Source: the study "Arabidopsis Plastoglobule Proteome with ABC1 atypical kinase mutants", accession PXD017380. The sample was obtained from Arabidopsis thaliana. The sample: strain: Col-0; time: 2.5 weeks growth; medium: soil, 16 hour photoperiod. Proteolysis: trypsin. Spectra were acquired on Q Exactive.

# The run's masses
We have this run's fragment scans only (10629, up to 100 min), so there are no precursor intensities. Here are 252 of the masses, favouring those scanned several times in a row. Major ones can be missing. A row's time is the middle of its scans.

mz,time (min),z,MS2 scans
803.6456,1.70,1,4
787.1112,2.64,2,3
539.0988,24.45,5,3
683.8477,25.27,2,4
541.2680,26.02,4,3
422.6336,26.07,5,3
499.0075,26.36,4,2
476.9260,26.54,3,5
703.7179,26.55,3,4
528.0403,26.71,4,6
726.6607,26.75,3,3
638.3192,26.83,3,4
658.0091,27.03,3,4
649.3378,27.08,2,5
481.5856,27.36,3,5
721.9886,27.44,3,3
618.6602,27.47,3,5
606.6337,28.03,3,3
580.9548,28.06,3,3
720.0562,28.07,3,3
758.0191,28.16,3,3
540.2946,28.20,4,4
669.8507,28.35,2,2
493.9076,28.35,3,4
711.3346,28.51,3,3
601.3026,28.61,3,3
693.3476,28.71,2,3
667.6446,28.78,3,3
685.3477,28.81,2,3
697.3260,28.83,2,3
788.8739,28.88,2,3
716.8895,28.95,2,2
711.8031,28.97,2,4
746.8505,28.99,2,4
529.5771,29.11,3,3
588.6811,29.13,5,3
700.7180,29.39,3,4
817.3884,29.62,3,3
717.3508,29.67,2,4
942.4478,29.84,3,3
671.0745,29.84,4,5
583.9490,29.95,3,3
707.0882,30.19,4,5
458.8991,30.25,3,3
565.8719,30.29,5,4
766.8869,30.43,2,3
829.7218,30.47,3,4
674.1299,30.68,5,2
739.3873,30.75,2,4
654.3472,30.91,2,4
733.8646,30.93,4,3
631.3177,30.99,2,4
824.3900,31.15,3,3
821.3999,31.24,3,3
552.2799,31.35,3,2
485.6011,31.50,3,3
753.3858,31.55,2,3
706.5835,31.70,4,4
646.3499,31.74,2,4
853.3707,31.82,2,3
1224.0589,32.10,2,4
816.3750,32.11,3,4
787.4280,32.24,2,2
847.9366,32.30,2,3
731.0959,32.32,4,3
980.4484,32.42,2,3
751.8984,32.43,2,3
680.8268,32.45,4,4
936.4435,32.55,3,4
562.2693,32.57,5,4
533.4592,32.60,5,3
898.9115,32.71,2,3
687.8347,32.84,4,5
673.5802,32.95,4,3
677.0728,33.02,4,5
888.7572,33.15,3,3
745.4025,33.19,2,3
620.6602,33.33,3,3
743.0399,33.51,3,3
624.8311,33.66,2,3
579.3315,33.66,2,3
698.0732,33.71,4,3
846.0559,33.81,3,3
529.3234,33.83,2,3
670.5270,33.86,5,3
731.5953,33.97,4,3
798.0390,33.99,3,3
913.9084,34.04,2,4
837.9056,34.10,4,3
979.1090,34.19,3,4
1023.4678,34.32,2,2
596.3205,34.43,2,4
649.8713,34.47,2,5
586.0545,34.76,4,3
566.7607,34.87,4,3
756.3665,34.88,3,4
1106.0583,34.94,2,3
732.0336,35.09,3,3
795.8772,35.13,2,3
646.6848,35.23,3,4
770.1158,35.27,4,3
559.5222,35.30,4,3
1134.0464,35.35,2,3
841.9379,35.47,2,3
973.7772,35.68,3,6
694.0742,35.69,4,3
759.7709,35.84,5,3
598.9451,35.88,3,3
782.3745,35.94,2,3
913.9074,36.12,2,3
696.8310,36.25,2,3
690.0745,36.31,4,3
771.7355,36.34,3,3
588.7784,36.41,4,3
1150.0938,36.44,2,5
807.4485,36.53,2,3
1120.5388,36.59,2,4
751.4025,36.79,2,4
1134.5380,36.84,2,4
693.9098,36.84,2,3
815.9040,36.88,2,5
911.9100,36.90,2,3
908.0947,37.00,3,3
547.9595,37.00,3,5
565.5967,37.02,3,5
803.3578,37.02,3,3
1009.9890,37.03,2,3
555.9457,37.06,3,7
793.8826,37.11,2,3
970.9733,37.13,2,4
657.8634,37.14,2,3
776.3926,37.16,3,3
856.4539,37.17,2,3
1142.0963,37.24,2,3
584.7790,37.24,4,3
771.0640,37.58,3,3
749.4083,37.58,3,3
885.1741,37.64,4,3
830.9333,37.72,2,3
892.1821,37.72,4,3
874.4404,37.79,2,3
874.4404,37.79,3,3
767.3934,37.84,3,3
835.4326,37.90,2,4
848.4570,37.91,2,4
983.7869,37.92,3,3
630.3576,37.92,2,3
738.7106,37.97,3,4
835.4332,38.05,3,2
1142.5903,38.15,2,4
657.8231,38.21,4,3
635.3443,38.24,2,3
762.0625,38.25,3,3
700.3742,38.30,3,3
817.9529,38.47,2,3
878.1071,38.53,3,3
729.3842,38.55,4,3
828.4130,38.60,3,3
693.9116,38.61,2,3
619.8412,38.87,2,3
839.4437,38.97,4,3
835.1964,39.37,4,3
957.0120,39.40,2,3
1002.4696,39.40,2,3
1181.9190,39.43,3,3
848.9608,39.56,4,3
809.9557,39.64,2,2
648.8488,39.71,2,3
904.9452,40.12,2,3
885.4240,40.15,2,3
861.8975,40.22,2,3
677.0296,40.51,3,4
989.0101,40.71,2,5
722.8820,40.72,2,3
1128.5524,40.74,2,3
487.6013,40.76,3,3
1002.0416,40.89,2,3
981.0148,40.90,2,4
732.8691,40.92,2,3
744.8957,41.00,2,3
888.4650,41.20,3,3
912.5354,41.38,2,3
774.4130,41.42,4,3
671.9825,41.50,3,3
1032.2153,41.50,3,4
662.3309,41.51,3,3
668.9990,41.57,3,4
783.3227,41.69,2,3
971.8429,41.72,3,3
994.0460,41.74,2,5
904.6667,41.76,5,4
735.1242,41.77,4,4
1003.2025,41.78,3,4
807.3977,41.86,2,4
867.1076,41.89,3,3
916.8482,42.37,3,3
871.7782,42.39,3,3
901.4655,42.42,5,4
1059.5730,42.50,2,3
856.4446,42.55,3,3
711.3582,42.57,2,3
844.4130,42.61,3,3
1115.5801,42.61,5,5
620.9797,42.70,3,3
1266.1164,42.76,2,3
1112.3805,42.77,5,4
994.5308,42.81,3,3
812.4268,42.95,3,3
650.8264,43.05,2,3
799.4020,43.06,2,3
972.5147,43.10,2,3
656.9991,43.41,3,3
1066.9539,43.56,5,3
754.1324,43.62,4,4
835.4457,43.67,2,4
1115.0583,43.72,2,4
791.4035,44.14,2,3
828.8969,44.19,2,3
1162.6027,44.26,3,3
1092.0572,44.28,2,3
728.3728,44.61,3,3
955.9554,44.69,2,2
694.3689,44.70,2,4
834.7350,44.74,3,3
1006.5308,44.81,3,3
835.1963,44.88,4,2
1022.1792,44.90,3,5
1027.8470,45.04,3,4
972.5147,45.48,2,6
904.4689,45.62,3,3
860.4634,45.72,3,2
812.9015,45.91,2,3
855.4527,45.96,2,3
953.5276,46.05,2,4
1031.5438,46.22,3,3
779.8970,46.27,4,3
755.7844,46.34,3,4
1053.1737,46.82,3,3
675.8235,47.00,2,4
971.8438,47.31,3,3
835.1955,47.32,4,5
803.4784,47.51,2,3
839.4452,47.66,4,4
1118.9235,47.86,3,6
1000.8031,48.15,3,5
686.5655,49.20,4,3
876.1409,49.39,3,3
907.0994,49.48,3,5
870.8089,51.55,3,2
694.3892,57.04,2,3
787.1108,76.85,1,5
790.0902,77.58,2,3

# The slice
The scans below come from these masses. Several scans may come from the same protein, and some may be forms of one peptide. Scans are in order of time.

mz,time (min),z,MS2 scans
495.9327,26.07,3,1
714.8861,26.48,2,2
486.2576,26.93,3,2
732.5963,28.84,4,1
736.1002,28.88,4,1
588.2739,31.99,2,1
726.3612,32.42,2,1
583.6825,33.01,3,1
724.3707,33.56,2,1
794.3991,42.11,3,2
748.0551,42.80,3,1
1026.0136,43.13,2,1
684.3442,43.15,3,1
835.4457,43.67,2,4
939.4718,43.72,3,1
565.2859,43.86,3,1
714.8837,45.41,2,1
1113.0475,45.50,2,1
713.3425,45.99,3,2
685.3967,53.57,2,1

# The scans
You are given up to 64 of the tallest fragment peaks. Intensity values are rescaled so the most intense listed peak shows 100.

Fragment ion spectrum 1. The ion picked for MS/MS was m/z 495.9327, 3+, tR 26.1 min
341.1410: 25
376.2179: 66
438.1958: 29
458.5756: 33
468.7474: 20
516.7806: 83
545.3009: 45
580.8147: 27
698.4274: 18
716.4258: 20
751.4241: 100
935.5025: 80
Ions assigned: 376.2179 y6^2+, 516.7806 y9^2+, 545.3009 y10^2+, 580.8147 y11^2+, 751.4241 y6, 935.5025 y8
Putative IDs:
- LPDAGPPSPATH[Carbamidomethyl]LR 0.35

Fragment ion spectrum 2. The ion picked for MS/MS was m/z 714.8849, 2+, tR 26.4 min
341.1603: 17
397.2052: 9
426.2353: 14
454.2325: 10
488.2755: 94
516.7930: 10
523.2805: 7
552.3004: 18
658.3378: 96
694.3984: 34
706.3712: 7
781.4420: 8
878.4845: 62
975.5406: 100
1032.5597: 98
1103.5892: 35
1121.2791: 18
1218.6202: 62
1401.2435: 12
Ions assigned: 397.2052 b4, 426.2353 a5, 454.2325 b5, 488.2755 y9^2+, 516.7930 y10^2+, 552.3004 y11^2+, 658.3378 y13^2+, 694.3984 y6, 706.3712 parent-NH3^2+, 781.4420 y7, 878.4845 y8, 975.5406 y9, 1032.5597 y10, 1103.5892 y11, 1218.6202 y12
Putative IDs:
- LPDAGPPSPATHLR 0.99

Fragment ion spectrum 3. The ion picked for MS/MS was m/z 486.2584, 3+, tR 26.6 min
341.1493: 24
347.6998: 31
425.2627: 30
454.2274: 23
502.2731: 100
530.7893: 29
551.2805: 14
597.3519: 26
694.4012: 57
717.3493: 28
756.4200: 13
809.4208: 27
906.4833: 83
Compared with scan 2, the neutral mass is about 28.00 Da heavier. The peaks in common include scan 2's b5 and y6. Shifted by that mass, divided by the ion's charge: scan 2's y8 to 906.4833, y9^2+ to 502.2731, y10^2+ to 530.7893.
Ions assigned: 341.1493 int. PDAG, 347.6998 y6^2+, 425.2627 y3, 454.2274 b5, 502.2731 y9^2+, 530.7893 y10^2+, 551.2805 b6, 597.3519 y5, 694.4012 y6, 809.4208 y7, 906.4833 y8
Putative IDs:
- LPDAGPPS[Formyl]PATHLR 0.90

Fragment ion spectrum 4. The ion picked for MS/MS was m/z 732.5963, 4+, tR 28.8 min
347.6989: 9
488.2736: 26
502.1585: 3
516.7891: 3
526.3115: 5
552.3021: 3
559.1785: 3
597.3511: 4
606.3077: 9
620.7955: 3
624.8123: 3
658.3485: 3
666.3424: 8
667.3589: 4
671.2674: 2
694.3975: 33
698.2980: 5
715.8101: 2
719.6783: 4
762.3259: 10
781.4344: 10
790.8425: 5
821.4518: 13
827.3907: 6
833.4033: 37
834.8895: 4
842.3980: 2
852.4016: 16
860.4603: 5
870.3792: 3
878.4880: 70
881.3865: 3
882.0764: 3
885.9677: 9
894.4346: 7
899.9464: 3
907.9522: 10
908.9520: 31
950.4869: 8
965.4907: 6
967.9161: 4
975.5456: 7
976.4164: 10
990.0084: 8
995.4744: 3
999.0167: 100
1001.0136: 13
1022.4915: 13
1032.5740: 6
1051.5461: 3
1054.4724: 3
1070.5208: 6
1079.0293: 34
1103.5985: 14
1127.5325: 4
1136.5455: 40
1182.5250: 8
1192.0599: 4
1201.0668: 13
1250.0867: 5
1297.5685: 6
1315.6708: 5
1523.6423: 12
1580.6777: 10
Relative to scan 2, this peptide measures about 1498.60 Da heavier. The peaks in common include scan 2's y8, y9, y9^2+, y10, y10^2+, y11, y11^2+ and y13^2+.
Ions assigned: 347.6989 y6^2+, 488.2736 y9^2+, 502.1585 int. PEDC[Carbamidomethyl], 516.7891 y10^2+, 526.3115 y4, 552.3021 y11^2+, 597.3511 y5, 658.3485 y13^2+, 666.3424 y19^3+, 694.3975 y6, 719.6783 y20^3+, 781.4344 y7, 821.4518 y16^2+, 833.4033 y23^3+, 852.4016 y24^3+, 860.4603 y8-H2O, 878.4880 y8, 885.9677 y17^2+, 950.4869 y18^2+, 967.9161 b19-H2O^2+, 975.5456 y9, 990.0084 y19-H2O^2+, 999.0167 y19^2+, 1032.5740 y10, 1070.5208 y20-NH3^2+, 1079.0293 y20^2+, 1103.5985 y11, 1127.5325 y21-H2O^2+, 1136.5455 y21^2+, 1192.0599 y22-H2O^2+, 1201.0668 y22^2+, 1315.6708 y13
Putative IDs:
- VDASGPEDC[Carbamidomethyl]PEEGRLPDAGPPSPATHLR 0.99

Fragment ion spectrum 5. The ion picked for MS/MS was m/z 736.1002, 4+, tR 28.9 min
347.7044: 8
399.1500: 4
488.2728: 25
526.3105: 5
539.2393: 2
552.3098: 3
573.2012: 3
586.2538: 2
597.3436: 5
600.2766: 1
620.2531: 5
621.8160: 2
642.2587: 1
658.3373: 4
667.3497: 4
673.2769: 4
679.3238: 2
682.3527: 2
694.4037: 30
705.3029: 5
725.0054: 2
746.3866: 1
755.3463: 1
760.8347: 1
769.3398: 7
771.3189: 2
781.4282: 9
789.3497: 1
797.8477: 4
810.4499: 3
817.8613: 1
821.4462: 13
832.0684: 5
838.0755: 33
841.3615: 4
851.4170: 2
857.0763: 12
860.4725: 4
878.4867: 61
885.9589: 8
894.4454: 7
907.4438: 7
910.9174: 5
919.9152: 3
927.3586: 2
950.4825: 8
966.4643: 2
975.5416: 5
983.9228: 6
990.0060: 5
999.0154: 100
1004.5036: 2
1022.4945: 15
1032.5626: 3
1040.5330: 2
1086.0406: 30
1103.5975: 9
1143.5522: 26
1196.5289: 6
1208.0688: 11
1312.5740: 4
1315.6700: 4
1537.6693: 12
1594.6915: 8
Relative to scan 4, the neutral mass is about 14.02 Da heavier. Shared peaks include scan 4's y11, y11^2+, y13, y13^2+, y16^2+, y17^2+, y18^2+ and y19^2+. Shifted by that mass, divided by the ion's charge: that scan's y20^2+ to 1086.0406, y21^2+ to 1143.5522, y22^2+ to 1208.0688, y23^3+ to 838.0755, y24^3+ to 857.0763.
Ions assigned: 347.7044 y6^2+, 399.1500 int. GPED, 488.2728 y9^2+, 526.3105 y4, 552.3098 y11^2+, 597.3436 y5, 658.3373 y13^2+, 682.3527 int. PEEGRL, 694.4037 y6, 771.3189 b8, 781.4282 y7, 821.4462 y16^2+, 838.0755 y23^3+, 857.0763 y24^3+, 860.4725 y8-H2O, 878.4867 y8, 885.9589 y17^2+, 927.3586 b9-H2O, 950.4825 y18^2+, 975.5416 y9, 983.9228 b19^2+, 990.0060 y19-H2O^2+, 999.0154 y19^2+, 1032.5626 y10, 1086.0406 y20^2+, 1103.5975 y11, 1143.5522 y21^2+, 1208.0688 y22^2+, 1315.6700 y13
Putative IDs:
- VDASGPEDC[Propionamide]PEEGRLPDAGPPSPATHLR 0.90

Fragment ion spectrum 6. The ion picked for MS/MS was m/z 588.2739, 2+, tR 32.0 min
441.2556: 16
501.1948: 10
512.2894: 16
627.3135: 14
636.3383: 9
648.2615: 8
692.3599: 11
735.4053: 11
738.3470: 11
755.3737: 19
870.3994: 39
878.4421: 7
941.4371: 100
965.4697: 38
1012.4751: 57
Ions assigned: 512.2894 y4, 627.3135 y5, 738.3470 y6-NH3, 755.3737 y6, 870.3994 y7, 941.4371 y8, 1012.4751 y9
Putative IDs:
- YAADQDAFFK 0.99

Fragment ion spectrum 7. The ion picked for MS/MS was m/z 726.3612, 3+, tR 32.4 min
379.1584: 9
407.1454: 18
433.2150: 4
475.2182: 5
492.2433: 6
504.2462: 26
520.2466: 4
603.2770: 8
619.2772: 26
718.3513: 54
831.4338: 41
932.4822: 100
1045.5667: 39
Ions assigned: 504.2462 b4, 603.2770 y5-NH3, 619.2772 b5, 831.4338 b7, 932.4822 b8
Putative IDs:
- DM[Oxidation]KLDIVTYTTM[Oxidation]IEALC[Carbamidomethyl]K 0.45

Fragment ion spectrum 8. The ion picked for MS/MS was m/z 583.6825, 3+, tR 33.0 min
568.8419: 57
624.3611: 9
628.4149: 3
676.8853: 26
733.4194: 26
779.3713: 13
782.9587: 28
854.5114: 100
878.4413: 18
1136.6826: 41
Ions assigned: 568.8419 y10^2+, 624.3611 y11-H2O^2+, 628.4149 y5, 676.8853 y12^2+, 733.4194 y13^2+, 782.9587 y14^2+, 854.5114 y7, 1136.6826 y10
Putative IDs:
- AIVISEPGKPEVLQLR 0.90

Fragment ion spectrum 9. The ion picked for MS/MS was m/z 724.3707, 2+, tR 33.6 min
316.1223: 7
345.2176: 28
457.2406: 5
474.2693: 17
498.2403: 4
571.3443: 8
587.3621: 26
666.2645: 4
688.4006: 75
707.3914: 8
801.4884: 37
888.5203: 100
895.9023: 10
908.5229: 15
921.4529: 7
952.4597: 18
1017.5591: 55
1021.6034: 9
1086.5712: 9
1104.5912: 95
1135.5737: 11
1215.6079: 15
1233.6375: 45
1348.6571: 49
Ions assigned: 457.2406 y4-NH3, 474.2693 y4, 587.3621 y5, 688.4006 y6, 801.4884 y7, 888.5203 y8, 1017.5591 y9, 1086.5712 y10-H2O, 1104.5912 y10, 1215.6079 y11-H2O, 1233.6375 y11, 1348.6571 y12
Putative IDs:
- VDESESLTLEGIR 0.99

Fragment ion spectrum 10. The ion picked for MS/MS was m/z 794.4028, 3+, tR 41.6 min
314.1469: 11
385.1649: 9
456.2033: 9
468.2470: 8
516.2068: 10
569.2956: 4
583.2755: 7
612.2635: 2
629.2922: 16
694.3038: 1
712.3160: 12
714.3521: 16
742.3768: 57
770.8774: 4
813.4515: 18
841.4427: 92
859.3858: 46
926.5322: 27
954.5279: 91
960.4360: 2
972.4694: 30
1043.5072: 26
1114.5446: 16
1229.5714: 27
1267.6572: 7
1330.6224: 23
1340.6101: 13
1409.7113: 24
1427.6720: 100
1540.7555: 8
Ions assigned: 468.2470 y4, 516.2068 b4, 569.2956 int. PTDAAI, 583.2755 y5, 612.2635 b5-NH3, 629.2922 b5, 694.3038 y6-H2O, 712.3160 y6, 742.3768 b6, 770.8774 y14^2+, 813.4515 a7, 841.4427 b7, 859.3858 y7, 926.5322 a8, 954.5279 b8, 972.4694 y8, 1043.5072 y9, 1114.5446 y10, 1229.5714 y11, 1267.6572 b11, 1330.6224 y12, 1427.6720 y13, 1540.7555 y14
Putative IDs:
- RDEDLLVLPTDAAIFEDSSFK 0.99

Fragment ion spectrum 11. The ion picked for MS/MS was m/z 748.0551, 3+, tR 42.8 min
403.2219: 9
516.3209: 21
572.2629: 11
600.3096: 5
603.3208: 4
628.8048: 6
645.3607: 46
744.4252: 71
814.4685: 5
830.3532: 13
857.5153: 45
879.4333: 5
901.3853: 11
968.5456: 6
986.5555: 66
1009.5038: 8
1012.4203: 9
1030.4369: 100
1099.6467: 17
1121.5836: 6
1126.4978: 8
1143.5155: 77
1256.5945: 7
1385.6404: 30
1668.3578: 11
Ions assigned: 516.3209 y4, 572.2629 b10^2+, 600.3096 b5, 628.8048 b11^2+, 645.3607 y5, 744.4252 y6, 830.3532 b7, 857.5153 y7, 901.3853 b8, 968.5456 y8-H2O, 986.5555 y8, 1012.4203 b9-H2O, 1030.4369 b9, 1099.6467 y9, 1121.5836 parent^2+, 1126.4978 b10-NH3, 1143.5155 b10, 1256.5945 b11, 1385.6404 b12
Putative IDs:
- KEDQVDDAELLELVELEVR 0.99

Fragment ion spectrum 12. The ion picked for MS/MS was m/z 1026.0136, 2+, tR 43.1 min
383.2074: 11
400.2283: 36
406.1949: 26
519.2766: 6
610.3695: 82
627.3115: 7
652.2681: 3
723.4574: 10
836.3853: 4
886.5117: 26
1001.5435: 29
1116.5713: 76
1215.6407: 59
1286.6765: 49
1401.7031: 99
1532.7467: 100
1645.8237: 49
Ions assigned: 383.2074 y3-NH3, 400.2283 y3, 406.1949 b3, 519.2766 b4, 610.3695 y5, 723.4574 y6, 836.3853 b7, 886.5117 y7, 1001.5435 y8, 1116.5713 y9, 1215.6407 y10, 1286.6765 y11, 1401.7031 y12, 1532.7467 y13, 1645.8237 y14
Putative IDs:
- IYELMDAVDDYIPIPQR 0.99

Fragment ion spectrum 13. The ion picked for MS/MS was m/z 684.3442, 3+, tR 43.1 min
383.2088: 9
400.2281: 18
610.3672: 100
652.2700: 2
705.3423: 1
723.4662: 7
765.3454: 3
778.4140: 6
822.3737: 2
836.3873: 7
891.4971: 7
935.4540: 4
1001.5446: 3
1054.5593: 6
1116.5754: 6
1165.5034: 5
The same neutral mass as scan 12, at another charge and at about the same time. Recurring here: scan 12's b7, y3, y5, y8 and y9.
Ions assigned: 383.2088 y3-NH3, 400.2281 y3, 610.3672 y5, 765.3454 b6, 836.3873 b7, 935.4540 b8, 1001.5446 y8, 1116.5754 y9, 1165.5034 b10
Putative IDs:
- IYELMDAVDDYIPIPQR 0.90

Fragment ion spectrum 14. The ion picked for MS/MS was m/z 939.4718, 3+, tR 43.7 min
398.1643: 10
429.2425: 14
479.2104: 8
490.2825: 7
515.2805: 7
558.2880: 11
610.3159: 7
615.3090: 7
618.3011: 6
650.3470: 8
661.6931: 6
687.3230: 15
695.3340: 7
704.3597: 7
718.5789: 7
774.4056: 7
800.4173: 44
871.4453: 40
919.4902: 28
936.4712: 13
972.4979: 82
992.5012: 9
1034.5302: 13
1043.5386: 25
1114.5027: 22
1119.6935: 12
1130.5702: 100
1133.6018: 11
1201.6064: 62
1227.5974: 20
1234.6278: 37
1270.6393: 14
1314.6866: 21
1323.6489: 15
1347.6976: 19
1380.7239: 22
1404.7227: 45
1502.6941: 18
Ions assigned: 429.2425 y5, 558.2880 y6, 687.3230 y7, 800.4173 y8, 871.4453 y9, 936.4712 y19-NH3^2+, 972.4979 y10, 1043.5386 y11, 1114.5027 b10, 1130.5702 y12, 1201.6064 y13, 1227.5974 b11, 1314.6866 y14, 1502.6941 b13
Putative IDs:
- EKYSGISYADLFQLASATAIEEAGGPK 0.90

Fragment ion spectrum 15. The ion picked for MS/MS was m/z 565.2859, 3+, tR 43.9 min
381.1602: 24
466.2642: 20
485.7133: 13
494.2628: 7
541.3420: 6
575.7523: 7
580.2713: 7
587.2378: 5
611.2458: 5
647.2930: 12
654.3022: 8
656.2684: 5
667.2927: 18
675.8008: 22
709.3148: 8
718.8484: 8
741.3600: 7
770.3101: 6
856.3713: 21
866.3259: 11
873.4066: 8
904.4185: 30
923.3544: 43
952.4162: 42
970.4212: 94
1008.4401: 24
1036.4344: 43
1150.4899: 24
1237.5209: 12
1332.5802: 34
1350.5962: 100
Ions assigned: 494.2628 int. PPEGI, 709.3148 b7, 856.3713 b8, 952.4162 b9-H2O, 970.4212 b9, 1332.5802 b13-H2O, 1350.5962 b13
Putative IDs:
- LSNLGAEFNPPEGIVI with an aluminium ion in place of three protons (+23.958 Da) (unlocalised) 0.40

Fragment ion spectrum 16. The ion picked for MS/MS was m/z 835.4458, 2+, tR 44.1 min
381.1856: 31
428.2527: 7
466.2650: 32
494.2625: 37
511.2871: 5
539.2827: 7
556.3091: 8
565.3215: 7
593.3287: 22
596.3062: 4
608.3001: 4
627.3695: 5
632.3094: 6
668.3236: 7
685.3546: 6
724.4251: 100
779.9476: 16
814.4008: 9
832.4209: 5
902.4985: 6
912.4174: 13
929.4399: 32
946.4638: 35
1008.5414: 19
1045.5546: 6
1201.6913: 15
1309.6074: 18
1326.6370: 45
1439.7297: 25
Ions assigned: 428.2527 b4, 494.2625 int. PPEGI, 539.2827 b6-NH3, 556.3091 b6, 593.3287 int. PPEGIV, 627.3695 y6, 668.3236 b7-NH3, 685.3546 b7, 724.4251 y7, 814.4008 b8-H2O, 832.4209 b8, 929.4399 b9-NH3, 946.4638 b9, 1309.6074 b13-NH3, 1326.6370 b13, 1439.7297 b14
Putative IDs:
- LSNLGAEFNPPEGIVI 0.99

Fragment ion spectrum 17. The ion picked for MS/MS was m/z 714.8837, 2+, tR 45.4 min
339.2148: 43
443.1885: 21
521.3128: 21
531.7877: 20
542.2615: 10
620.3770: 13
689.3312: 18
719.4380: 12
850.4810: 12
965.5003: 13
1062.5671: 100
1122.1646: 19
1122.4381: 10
Ions assigned: 521.3128 y4, 531.7877 y9^2+, 542.2615 int. PDMVV, 620.3770 y5, 689.3312 int. PDMVVF, 719.4380 y6, 850.4810 y7, 965.5003 y8, 1062.5671 y9
Putative IDs:
- [Gln->pyro-Glu]-QVGVPDMVVFLNK 0.99

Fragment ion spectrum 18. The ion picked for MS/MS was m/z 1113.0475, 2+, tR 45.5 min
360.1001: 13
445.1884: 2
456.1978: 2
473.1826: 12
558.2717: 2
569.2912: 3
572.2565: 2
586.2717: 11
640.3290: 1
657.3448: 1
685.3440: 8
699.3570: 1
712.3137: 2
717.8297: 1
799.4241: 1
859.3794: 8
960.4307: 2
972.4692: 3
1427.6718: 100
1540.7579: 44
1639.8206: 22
Against scan 10, the neutral mass is about 156.11 Da lighter. Recurring here: scan 10's y6, y7, y8, y13 and y14. Moved by the same mass: that scan's b4 to 360.1001 (b3 here), b5 to 473.1826 (b4 here), b6 to 586.2717 (b5 here), b7 to 685.3440 (b6 here).
Ions assigned: 360.1001 b3, 473.1826 b4, 569.2912 int. PTDAAI, 586.2717 b5, 657.3448 a6, 685.3440 b6, 712.3137 y6, 859.3794 y7, 972.4692 y8, 1427.6718 y13, 1540.7579 y14, 1639.8206 y15
Putative IDs:
- DEDLLVLPTDAAIFEDSSFK 0.90

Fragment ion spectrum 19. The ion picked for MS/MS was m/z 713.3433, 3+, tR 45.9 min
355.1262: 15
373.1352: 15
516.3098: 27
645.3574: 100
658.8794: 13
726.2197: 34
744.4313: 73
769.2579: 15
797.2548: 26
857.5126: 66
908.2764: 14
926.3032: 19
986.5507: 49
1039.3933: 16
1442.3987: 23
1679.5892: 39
Compared with scan 11, this peptide measures about 104.14 Da lighter. Shared peaks include that scan's y4, y5, y6, y7 and y8. Moved by the same mass: scan 11's b7 to 726.2197 (b6 here), b8 to 797.2548 (b7 here), b9 to 926.3032 (b8 here), b10 to 1039.3933 (b9 here).
Ions assigned: 355.1262 b3-H2O, 373.1352 b3, 516.3098 y4, 645.3574 y5, 726.2197 b6, 744.4313 y6, 769.2579 a7, 797.2548 b7, 857.5126 y7, 908.2764 b8-H2O, 926.3032 b8, 986.5507 y8, 1039.3933 b9
Putative IDs:
- EDQVDDAELLELVELEVR + an aluminium ion in place of three protons (+23.958 Da) (site open) 0.90

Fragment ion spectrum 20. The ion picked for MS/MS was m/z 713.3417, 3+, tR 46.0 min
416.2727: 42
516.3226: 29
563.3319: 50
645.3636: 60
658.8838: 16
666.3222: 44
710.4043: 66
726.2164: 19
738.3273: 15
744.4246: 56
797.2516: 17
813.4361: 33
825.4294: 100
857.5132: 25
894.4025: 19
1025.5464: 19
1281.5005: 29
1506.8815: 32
Ions assigned: 516.3226 y4, 645.3636 y5, 726.2164 b6, 744.4246 y6, 797.2516 b7, 857.5132 y7, 1281.5005 b11
Putative IDs:
- EDQVDDAELLELVELEVR plus an aluminium ion in place of three protons (+23.958 Da), site not determined 0.40

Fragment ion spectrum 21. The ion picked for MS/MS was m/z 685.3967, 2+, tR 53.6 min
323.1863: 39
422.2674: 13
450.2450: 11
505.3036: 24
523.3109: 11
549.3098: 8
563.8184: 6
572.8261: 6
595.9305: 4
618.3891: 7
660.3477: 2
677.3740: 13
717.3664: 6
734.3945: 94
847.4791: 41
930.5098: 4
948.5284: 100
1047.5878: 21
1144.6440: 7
Ions assigned: 563.8184 b11^2+, 572.8261 y11^2+, 930.5098 y9-H2O, 948.5284 y9, 1047.5878 y10, 1144.6440 y11
Putative IDs:
- KPPVALNSTFAPK 0.90

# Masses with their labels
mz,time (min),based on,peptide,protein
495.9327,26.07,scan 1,LPDAGPPSPATH[Carbamidomethyl]LR (only a guess),"APXS, if the peptide is right"
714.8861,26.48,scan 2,LPDAGPPSPATHLR,APXS
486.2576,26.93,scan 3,LPDAGPPS[Formyl]PATHLR,APXS
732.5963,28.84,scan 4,VDASGPEDC[Carbamidomethyl]PEEGRLPDAGPPSPATHLR,APXS
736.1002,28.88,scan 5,VDASGPEDC[Propionamide]PEEGRLPDAGPPSPATHLR,APXS
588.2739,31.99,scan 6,YAADQDAFFK,APXS
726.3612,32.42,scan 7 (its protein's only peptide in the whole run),DM[Oxidation]KLDIVTYTTM[Oxidation]IEALC[Carbamidomethyl]K (only a guess),"At1g63070, if the peptide is right (rests on one peptide)"
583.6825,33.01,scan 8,AIVISEPGKPEVLQLR,Enoyl reductase (ER) domain-containing protein (A0A178V300)
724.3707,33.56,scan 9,VDESESLTLEGIR,CM1
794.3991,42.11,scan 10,RDEDLLVLPTDAAIFEDSSFK,APXS
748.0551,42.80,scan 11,KEDQVDDAELLELVELEVR,TUFA
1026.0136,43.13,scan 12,IYELMDAVDDYIPIPQR,TUFA
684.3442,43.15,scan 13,IYELMDAVDDYIPIPQR,TUFA
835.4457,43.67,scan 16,LSNLGAEFNPPEGIVI,APXS
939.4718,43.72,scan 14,EKYSGISYADLFQLASATAIEEAGGPK,APXS
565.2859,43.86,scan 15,"LSNLGAEFNPPEGIVI, carrying an aluminium ion in place of three protons (+23.958 Da) at an undetermined site (only a guess)","APXS, if the peptide is right"
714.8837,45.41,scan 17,[Gln->pyro-Glu]-QVGVPDMVVFLNK,TUFA
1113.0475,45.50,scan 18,DEDLLVLPTDAAIFEDSSFK,APXS
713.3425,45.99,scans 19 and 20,EDQVDDAELLELVELEVR + an aluminium ion in place of three protons (+23.958 Da) (site open),TUFA
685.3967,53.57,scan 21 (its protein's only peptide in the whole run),KPPVALNSTFAPK,hypothetical protein (A0A7G2E5S0) (rests on one peptide)

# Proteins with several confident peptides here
- Scans 2, 3, 4, 5, 6, 10, 14, 16 and 18: 7 peptides of L-ascorbate peroxidase S, chloroplastic/mitochondrial (APXS, Q42592). These scans cover residues 181-207, 215-242, 313-333, 339-348 and 357-372 of its 372 residues. Scans 1 and 15 may belong here too.
- Scans 11, 12, 13, 17 and 19: 4 peptides of Elongation factor Tu, chloroplastic (TUFA, P17745). These scans cover residues 192-222 and 266-282 of its 476 residues. Scan 20 may belong here too.